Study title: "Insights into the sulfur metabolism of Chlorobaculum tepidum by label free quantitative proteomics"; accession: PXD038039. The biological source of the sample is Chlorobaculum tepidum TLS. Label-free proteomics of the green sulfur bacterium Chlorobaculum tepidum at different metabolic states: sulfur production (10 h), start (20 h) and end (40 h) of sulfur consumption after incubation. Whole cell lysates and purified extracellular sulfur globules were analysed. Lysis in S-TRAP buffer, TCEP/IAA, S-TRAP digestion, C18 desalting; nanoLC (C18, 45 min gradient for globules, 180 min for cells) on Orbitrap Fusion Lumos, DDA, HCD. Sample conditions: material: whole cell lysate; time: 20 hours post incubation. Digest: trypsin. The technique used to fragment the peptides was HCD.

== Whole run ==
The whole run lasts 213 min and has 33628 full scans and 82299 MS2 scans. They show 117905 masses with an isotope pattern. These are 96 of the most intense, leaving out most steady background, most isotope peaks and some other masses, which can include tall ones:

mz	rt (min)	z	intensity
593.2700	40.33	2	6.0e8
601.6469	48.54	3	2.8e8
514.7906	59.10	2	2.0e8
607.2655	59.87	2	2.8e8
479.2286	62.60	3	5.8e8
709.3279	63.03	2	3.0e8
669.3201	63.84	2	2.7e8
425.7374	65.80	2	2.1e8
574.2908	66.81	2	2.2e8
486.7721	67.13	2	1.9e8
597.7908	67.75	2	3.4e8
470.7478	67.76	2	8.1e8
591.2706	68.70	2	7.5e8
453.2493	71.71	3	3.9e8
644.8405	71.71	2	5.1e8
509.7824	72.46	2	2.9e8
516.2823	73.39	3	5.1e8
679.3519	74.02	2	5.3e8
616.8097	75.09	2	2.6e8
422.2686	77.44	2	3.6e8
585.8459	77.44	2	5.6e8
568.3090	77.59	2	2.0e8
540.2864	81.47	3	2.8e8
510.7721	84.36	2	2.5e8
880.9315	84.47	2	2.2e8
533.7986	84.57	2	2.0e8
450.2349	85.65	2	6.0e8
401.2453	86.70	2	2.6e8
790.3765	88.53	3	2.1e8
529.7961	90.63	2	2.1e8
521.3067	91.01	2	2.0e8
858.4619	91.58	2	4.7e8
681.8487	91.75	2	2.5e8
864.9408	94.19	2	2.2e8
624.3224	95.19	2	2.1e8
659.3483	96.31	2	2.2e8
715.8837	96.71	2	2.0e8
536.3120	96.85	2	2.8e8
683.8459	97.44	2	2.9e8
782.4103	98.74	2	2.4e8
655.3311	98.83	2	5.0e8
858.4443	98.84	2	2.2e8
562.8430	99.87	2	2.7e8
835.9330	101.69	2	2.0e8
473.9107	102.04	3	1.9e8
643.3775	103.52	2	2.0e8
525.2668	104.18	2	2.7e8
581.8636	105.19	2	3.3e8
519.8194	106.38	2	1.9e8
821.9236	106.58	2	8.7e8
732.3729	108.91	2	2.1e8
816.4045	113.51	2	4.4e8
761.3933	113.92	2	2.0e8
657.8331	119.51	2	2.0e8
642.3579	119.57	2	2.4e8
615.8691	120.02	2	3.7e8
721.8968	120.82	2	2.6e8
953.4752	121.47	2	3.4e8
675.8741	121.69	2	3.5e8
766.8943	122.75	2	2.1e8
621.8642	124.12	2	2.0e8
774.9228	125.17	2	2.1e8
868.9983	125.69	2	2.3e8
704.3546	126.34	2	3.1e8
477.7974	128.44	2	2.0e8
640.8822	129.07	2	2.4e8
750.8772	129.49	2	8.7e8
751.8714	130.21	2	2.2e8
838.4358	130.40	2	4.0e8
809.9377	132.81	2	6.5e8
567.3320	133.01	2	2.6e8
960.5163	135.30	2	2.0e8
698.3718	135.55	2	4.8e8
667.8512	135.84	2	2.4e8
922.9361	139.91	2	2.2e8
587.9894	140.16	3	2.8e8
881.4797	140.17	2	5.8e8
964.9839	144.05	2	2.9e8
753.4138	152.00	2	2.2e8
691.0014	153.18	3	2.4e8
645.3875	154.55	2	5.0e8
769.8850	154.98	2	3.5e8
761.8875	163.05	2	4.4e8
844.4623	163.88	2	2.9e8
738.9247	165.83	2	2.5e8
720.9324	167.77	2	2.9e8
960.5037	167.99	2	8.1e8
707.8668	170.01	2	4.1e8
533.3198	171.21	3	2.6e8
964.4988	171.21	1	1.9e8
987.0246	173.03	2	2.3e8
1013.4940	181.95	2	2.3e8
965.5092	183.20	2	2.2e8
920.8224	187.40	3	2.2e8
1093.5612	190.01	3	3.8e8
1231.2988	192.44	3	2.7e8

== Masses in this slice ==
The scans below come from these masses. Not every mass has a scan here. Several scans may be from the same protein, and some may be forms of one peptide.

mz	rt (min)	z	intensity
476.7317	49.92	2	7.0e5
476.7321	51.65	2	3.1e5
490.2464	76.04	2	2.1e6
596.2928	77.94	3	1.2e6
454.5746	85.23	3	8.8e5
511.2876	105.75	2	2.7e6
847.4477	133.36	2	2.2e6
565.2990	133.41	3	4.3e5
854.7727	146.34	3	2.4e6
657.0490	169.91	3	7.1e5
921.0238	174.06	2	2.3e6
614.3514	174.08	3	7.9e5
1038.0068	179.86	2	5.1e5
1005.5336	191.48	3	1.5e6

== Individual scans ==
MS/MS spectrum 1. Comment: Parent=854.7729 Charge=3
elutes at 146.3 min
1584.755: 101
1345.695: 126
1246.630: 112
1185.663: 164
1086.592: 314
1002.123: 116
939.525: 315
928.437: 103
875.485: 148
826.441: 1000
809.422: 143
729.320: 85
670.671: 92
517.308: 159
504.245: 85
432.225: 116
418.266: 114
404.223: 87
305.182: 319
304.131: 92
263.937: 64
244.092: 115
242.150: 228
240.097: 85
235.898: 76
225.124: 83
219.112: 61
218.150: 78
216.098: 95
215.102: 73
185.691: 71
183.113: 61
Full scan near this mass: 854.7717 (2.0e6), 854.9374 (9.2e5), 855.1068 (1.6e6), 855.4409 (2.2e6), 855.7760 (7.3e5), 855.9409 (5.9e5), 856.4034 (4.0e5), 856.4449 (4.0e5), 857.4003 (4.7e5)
Peak assignments:
218.150 → y2
225.124 → b2-NH3
242.150 → b2
244.092 → internal DAG
305.182 → y3
418.266 → y4
504.245 → b4
729.320 → b7-NH3
875.485 → y8
1246.630 → y11
1345.695 → y12
ID: LQFDAGNVTSLAVDQQESQLLSAK (prob. 0.90)
Probable second peptide in the scan: YGVGM(ox)VFLPPDLTQR, charge 2, m/z 854.94; its peaks: y3 404.223, y4 517.308, y7 826.441, y8 939.525, y9 1086.592, y10 1185.663

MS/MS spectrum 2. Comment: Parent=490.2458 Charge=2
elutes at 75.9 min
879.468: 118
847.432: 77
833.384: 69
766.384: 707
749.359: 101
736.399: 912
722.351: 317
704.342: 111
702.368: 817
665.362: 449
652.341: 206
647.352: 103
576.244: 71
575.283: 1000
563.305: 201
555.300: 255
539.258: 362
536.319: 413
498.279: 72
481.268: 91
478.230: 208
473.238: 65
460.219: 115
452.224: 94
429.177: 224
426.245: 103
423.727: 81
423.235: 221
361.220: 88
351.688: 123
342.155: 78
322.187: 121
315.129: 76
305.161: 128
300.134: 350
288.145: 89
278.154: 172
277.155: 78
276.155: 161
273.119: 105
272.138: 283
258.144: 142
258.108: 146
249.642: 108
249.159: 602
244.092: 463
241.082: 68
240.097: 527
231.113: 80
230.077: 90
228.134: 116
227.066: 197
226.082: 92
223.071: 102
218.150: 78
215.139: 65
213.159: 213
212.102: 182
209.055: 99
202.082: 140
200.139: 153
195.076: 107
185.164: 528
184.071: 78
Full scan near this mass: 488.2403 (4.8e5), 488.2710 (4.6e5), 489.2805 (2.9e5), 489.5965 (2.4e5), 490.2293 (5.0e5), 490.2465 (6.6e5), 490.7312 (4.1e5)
Peak assignments:
226.082 → b2-H2O
227.066 → b2-NH3
244.092 → b2
305.161 → y2-NH3
315.129 → b3
322.187 → y2
423.235 → y3
423.727 → y7-H2O++
536.319 → y4
647.352 → y5-H2O
665.362 → y5
736.399 → y6
847.432 → y7-NH3
ID: DQAELTFR (prob. 0.99)
Probable second peptide in the scan: VLNISYNR, charge 2, m/z 489.77; its peaks: b2 213.159, y3 452.224, y4 539.258, y5 652.341, y6 766.384, y7 879.468

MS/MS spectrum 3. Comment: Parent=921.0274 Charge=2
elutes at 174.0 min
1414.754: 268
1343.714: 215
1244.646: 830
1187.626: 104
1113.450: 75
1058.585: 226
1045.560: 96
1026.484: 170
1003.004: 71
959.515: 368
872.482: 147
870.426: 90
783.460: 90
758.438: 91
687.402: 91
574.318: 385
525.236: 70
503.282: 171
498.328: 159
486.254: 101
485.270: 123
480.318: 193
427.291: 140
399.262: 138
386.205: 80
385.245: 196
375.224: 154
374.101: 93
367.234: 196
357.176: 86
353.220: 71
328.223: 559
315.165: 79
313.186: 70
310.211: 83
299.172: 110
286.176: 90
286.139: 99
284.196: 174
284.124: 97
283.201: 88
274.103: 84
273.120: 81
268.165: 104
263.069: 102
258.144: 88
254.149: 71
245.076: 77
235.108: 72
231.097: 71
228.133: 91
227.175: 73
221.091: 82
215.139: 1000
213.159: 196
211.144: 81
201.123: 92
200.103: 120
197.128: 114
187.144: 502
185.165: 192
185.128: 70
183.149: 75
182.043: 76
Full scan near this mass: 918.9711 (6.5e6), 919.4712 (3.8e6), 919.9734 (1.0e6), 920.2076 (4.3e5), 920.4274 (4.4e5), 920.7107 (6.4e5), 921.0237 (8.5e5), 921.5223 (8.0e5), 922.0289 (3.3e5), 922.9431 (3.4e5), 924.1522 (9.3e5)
Peak assignments:
185.128 → internal AL
185.165 → internal LV-CO
187.144 → a2
197.128 → b2-H2O
200.103 → internal AQ
213.159 → internal LV
215.139 → b2
227.175 → internal LL
228.133 → internal QV
258.144 → y2-H2O
273.120 → internal SNA
284.196 → internal LVA
286.139 → internal VGE
299.172 → internal NAL
310.211 → b3-H2O
313.186 → internal LAQ
328.223 → b3
357.176 → internal QVE
375.224 → y3
386.205 → internal SNAL
427.291 → b4
480.318 → b5-H2O
485.270 → y4-H2O
486.254 → y4-NH3
498.328 → b5
503.282 → y4
574.318 → y5
687.402 → y6
758.438 → y7
783.460 → b8
872.482 → y8
959.515 → y9
1058.585 → y10
1187.626 → y11
1244.646 → y12
1343.714 → y13
1414.754 → y14
ID: TLLVAVGEVSNALAQVEK (prob. 0.90)

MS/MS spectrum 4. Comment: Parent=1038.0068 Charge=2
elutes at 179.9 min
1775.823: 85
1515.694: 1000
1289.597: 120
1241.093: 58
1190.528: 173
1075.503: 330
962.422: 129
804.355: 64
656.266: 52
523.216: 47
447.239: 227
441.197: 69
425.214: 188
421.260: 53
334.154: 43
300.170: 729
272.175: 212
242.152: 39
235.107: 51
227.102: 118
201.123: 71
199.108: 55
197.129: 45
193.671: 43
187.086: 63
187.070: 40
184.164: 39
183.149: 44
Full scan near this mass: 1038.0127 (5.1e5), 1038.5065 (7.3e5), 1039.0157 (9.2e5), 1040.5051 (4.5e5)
Peak assignments:
199.108 → internal PE-CO
201.123 → internal LS
227.102 → internal PE
272.175 → a2
300.170 → b2
334.154 → internal WF
425.214 → y3
441.197 → internal PEVD
447.239 → b3
523.216 → y4-NH3
804.355 → y6
962.422 → y8
1075.503 → y9
1190.528 → y10
1289.597 → y11
1515.694 → y13
ID: LWFLPEVDLSATYDYSR (prob. 0.99)

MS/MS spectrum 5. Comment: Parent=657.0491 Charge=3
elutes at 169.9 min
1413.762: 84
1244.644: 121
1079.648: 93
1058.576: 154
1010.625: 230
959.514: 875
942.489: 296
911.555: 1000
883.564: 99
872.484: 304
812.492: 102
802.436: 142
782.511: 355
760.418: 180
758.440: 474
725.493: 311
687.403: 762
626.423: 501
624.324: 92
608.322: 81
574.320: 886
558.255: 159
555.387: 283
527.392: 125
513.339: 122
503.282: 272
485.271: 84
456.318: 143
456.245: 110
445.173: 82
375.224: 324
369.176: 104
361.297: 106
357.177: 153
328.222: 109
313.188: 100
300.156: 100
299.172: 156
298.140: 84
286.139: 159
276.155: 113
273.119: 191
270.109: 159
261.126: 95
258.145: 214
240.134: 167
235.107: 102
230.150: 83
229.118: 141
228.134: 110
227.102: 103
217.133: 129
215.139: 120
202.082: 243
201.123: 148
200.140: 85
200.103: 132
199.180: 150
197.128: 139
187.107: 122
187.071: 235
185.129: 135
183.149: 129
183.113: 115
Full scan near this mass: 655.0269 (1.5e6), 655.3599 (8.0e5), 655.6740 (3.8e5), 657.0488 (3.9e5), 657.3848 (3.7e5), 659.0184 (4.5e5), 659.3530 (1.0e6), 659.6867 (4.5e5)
Compared with scan 3, the neutral mass is about 128.09 Da heavier. Recurring here: scan 3's y4, y5, y6, y7, y8, y9, y10 and y12. Moved by the same mass: scan 3's b3 to 456.318 (b4 here), b4 to 555.387 (b5 here), b5 to 626.423 (b6 here), b8 to 911.555 (b9 here).
Peak assignments:
185.129 → internal AL
187.071 → internal GE
187.107 → internal VS
197.128 → internal TL-H2O
200.103 → internal AQ
200.140 → internal QV-CO
201.123 → internal EV-CO
202.082 → internal SN
215.139 → internal TL
228.134 → internal QV
229.118 → internal EV
230.150 → b2
258.145 → y2-H2O
273.119 → internal SNA
276.155 → y2
286.139 → internal VGE
299.172 → internal NAL
313.188 → internal LAQ
328.222 → internal TLL
357.177 → internal QVE
375.224 → y3
456.318 → b4
485.271 → y4-H2O
503.282 → y4
527.392 → a5
555.387 → b5
574.320 → y5
626.423 → b6
687.403 → y6
725.493 → b7
758.440 → y7
782.511 → b8
872.484 → y8
883.564 → a9
911.555 → b9
942.489 → y9-NH3
959.514 → y9
1010.625 → b10
1058.576 → y10
1079.648 → b11-H2O
1244.644 → y12
ID: KTLLVAVGEVSNALAQVEK (prob. 0.99)

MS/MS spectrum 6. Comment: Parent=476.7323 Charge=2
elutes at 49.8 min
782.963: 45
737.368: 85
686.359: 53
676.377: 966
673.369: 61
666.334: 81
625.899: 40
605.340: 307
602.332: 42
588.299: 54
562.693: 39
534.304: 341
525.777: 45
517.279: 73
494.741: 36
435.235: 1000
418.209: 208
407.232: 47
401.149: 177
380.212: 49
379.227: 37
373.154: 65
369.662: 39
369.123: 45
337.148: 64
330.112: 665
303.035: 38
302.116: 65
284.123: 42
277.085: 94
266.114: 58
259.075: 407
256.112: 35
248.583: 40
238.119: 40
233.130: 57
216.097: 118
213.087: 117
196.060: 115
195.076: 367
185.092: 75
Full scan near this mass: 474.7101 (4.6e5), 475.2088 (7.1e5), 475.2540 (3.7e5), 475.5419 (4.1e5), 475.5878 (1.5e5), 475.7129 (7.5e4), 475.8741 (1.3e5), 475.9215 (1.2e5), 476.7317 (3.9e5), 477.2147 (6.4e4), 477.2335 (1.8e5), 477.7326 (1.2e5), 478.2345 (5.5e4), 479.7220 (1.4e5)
Peak assignments:
213.087 → b2-CH4SO
259.075 → b2-H2O
277.085 → b2
284.123 → b3-CH4SO
330.112 → b3-H2O
401.149 → b4-H2O
418.209 → y3-NH3
435.235 → y3
517.279 → y4-NH3
534.304 → y4
605.340 → y5
676.377 → y6
ID: EM(ox)AAVPYR (prob. 0.99)

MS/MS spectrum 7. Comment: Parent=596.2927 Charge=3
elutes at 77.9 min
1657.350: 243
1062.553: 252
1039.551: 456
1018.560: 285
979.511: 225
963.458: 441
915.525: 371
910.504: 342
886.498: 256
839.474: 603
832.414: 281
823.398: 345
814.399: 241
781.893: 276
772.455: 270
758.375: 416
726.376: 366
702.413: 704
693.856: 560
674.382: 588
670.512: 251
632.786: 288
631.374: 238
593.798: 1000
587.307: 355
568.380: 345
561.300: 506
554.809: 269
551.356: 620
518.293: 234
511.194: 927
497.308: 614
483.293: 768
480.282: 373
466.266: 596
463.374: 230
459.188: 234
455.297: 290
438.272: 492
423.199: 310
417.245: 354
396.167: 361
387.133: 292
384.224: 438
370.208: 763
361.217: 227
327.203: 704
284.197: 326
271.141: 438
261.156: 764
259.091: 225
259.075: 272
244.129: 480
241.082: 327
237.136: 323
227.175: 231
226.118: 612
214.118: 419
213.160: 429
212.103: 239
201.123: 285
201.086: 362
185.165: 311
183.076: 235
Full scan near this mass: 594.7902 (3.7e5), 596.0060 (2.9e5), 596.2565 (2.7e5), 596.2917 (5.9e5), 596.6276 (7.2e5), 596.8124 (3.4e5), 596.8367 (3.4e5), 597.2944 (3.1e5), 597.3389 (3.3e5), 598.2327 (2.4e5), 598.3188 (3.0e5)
Peak assignments:
244.129 → a3
261.156 → y2
271.141 → internal GVN
417.245 → y4
518.293 → y5
593.798 → y11++
631.374 → y6
693.856 → y13++
702.413 → y7
726.376 → y14-CH4SO++
758.375 → y14++
839.474 → y8
910.504 → y9
1039.551 → y10
ID: AAEESLM(ox)EAHALTGVNK (prob. 0.99)

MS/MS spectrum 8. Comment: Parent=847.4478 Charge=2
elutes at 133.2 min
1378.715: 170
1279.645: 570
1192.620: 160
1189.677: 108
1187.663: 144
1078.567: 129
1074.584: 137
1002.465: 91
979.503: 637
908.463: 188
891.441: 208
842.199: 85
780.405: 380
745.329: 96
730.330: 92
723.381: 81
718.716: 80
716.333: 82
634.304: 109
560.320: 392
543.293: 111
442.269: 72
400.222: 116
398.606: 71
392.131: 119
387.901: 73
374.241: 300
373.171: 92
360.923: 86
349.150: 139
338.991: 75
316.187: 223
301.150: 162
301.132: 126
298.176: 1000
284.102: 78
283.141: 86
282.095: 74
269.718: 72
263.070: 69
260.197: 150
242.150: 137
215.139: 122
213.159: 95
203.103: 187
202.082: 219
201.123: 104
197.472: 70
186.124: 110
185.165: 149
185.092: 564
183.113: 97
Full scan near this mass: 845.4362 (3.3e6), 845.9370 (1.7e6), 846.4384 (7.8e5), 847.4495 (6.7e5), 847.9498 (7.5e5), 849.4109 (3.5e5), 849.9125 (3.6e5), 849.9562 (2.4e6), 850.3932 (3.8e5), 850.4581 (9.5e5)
Peak assignments:
185.092 → b2-H2O
185.165 → internal LV-CO
202.082 → internal SN
203.103 → b2
213.159 → internal LV
215.139 → internal TL
260.197 → y2
283.141 → internal VSN-H2O
298.176 → b3-H2O
301.132 → internal WN
301.150 → internal VSN
316.187 → b3
349.150 → internal QGY
374.241 → y3
400.222 → internal VSNV
543.293 → y4-NH3
560.320 → y4
723.381 → y5
780.405 → y6
891.441 → y7-NH3
908.463 → y7
979.503 → y8
1078.567 → y9
1192.620 → y10
1279.645 → y11
1378.715 → y12
ID: TTLVSNVAQGYWNLK (prob. 0.99)

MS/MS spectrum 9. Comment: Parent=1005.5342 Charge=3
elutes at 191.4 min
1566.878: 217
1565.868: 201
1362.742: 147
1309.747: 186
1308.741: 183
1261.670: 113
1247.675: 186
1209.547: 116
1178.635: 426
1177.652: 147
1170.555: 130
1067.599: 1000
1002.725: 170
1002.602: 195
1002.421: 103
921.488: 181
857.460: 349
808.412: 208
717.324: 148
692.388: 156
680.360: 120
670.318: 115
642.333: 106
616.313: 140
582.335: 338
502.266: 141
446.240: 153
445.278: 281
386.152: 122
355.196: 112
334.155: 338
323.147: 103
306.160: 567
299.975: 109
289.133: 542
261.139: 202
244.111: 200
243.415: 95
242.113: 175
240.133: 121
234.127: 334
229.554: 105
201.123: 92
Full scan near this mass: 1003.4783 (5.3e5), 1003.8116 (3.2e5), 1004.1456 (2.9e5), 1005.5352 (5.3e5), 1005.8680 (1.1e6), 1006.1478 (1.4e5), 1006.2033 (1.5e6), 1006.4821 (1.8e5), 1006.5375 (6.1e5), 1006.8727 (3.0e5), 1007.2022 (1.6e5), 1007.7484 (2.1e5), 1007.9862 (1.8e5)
Peak assignments:
201.123 → internal SL
242.113 → internal PGS
306.160 → a2
323.147 → internal QHG
334.155 → b2
355.196 → internal PGSL
445.278 → y4
446.240 → internal LFNA
502.266 → internal PGSLF
582.335 → y5
616.313 → internal PGSLFN
857.460 → y7
1067.599 → y9
1178.635 → y10-NH3
1308.741 → y11
1309.747 → y11 13C
1565.868 → y14
1566.878 → y14 13C
ID: WFSTPGSLFNALQGSLLQPIFQHGQLK (prob. 0.90)

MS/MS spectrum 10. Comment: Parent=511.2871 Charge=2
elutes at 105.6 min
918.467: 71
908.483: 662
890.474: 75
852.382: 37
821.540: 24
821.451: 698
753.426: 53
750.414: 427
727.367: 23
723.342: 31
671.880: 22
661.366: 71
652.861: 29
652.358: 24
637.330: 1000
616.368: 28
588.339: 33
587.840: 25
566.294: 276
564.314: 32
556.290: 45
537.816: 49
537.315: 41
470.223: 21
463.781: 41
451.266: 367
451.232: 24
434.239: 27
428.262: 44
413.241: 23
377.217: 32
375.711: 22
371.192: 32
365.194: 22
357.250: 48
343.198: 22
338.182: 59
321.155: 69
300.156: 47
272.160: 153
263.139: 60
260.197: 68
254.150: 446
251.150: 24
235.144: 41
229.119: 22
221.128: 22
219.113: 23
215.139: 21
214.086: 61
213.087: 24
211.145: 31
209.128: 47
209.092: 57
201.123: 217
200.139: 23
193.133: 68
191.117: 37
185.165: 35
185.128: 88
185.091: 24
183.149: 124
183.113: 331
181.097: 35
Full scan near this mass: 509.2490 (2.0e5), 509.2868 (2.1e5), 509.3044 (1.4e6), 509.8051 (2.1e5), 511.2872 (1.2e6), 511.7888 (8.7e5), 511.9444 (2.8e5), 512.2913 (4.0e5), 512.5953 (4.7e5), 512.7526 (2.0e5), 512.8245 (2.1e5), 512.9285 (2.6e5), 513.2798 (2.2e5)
Peak assignments:
183.113 → b2-H2O
185.128 → internal AI
201.123 → b2
229.119 → internal DL
254.150 → b3-H2O
272.160 → b3
300.156 → internal IAD
321.155 → y2-NH3
338.182 → y2
343.198 → internal SAIA
371.192 → internal AIAD
375.711 → y6++
413.241 → internal IADL
434.239 → y3-NH3
451.266 → y3
566.294 → y4
637.330 → y5
750.414 → y6
821.451 → y7
890.474 → y8-H2O
908.483 → y8
ID: LSAIADLYR (prob. 0.99)

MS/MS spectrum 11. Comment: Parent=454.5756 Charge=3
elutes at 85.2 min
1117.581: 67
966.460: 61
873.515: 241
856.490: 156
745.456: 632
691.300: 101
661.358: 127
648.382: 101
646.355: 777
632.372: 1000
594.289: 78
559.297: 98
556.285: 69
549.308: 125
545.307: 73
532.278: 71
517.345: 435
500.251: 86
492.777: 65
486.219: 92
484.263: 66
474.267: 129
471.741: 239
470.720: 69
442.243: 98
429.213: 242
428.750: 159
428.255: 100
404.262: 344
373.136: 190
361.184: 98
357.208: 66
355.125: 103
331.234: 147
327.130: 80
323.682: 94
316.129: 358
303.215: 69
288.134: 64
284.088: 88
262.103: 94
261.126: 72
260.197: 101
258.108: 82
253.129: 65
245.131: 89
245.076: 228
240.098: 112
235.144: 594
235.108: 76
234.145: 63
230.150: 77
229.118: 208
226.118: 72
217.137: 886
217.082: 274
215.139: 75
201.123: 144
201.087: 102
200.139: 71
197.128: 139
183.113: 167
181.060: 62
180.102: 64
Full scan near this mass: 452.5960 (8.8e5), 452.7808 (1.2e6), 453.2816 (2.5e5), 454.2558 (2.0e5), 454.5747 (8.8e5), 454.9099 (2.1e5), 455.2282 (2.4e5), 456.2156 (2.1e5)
Peak assignments:
217.137 → a2
245.131 → b2
303.215 → y2
355.125 → internal DEQ-H2O
373.136 → internal DEQ
404.262 → y3
428.255 → y7-H2O++
428.750 → y7-NH3++
486.219 → internal LDEQ
492.777 → y8-H2O++
517.345 → y4
559.297 → y9++
632.372 → y5
745.456 → y6
856.490 → y7-NH3
873.515 → y7
1117.581 → y9
ID: MLDEQIDITKR (prob. 0.99)

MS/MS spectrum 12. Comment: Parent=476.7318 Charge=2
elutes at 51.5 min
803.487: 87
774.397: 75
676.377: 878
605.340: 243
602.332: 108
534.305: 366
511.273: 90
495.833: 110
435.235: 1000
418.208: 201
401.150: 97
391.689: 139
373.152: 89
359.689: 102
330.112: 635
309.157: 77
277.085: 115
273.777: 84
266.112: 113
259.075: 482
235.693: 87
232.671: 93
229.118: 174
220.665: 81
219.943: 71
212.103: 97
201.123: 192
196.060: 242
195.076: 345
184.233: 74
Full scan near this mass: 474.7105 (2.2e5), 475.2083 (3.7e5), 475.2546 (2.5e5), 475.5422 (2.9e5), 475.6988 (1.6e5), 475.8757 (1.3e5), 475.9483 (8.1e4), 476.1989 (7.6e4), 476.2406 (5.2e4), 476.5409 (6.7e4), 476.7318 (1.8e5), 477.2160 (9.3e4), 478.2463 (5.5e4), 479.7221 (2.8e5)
The same precursor as scan 6, but 2 min later. Shared peaks include that scan's b2, y3, y4, y5 and y6.
Peak assignments:
259.075 → b2-H2O
277.085 → b2
330.112 → b3-H2O
401.150 → b4-H2O
418.208 → y3-NH3
435.235 → y3
534.305 → y4
605.340 → y5
676.377 → y6
ID: EM(ox)AAVPYR (prob. 0.99)

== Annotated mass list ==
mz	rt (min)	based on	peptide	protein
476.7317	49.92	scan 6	EM(ox)AAVPYR	Multidrug resistance protein, FusA/NodT family (Q8KCX1)
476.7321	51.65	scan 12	EM(ox)AAVPYR	Multidrug resistance protein, FusA/NodT family (Q8KCX1)
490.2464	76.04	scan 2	DQAELTFR	Multidrug resistance protein, FusA/NodT family (Q8KCX1)
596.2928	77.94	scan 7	AAEESLM(ox)EAHALTGVNK	Multidrug resistance protein, FusA/NodT family (Q8KCX1)
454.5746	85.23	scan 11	MLDEQIDITKR	Multidrug resistance protein, FusA/NodT family (Q8KCX1)
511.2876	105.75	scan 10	LSAIADLYR	Multidrug resistance protein, FusA/NodT family (Q8KCX1)
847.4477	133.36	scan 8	TTLVSNVAQGYWNLK	Multidrug resistance protein, FusA/NodT family (Q8KCX1)
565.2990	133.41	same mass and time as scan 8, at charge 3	TTLVSNVAQGYWNLK	Multidrug resistance protein, FusA/NodT family (Q8KCX1)
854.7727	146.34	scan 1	LQFDAGNVTSLAVDQQESQLLSAK	Multidrug resistance protein, FusA/NodT family (Q8KCX1)
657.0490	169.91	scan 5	KTLLVAVGEVSNALAQVEK	Multidrug resistance protein, FusA/NodT family (Q8KCX1)
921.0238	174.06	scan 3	TLLVAVGEVSNALAQVEK	Multidrug resistance protein, FusA/NodT family (Q8KCX1)
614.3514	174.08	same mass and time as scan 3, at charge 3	TLLVAVGEVSNALAQVEK	Multidrug resistance protein, FusA/NodT family (Q8KCX1)
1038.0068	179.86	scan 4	LWFLPEVDLSATYDYSR	Multidrug resistance protein, FusA/NodT family (Q8KCX1)
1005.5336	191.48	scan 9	WFSTPGSLFNALQGSLLQPIFQHGQLK	Multidrug resistance protein, FusA/NodT family (Q8KCX1)

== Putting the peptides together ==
- Scans 1, 2, 3, 4, 5, 6, 7, 8, 9, 10, 11 and 12: 11 peptides of Multidrug resistance protein, FusA/NodT family (CT1286, Q8KCX1). These scans cover residues 54-61, 102-118, 176-201, 215-238, 299-315, 338-364, 375-401 and 459-467 of its 475 residues.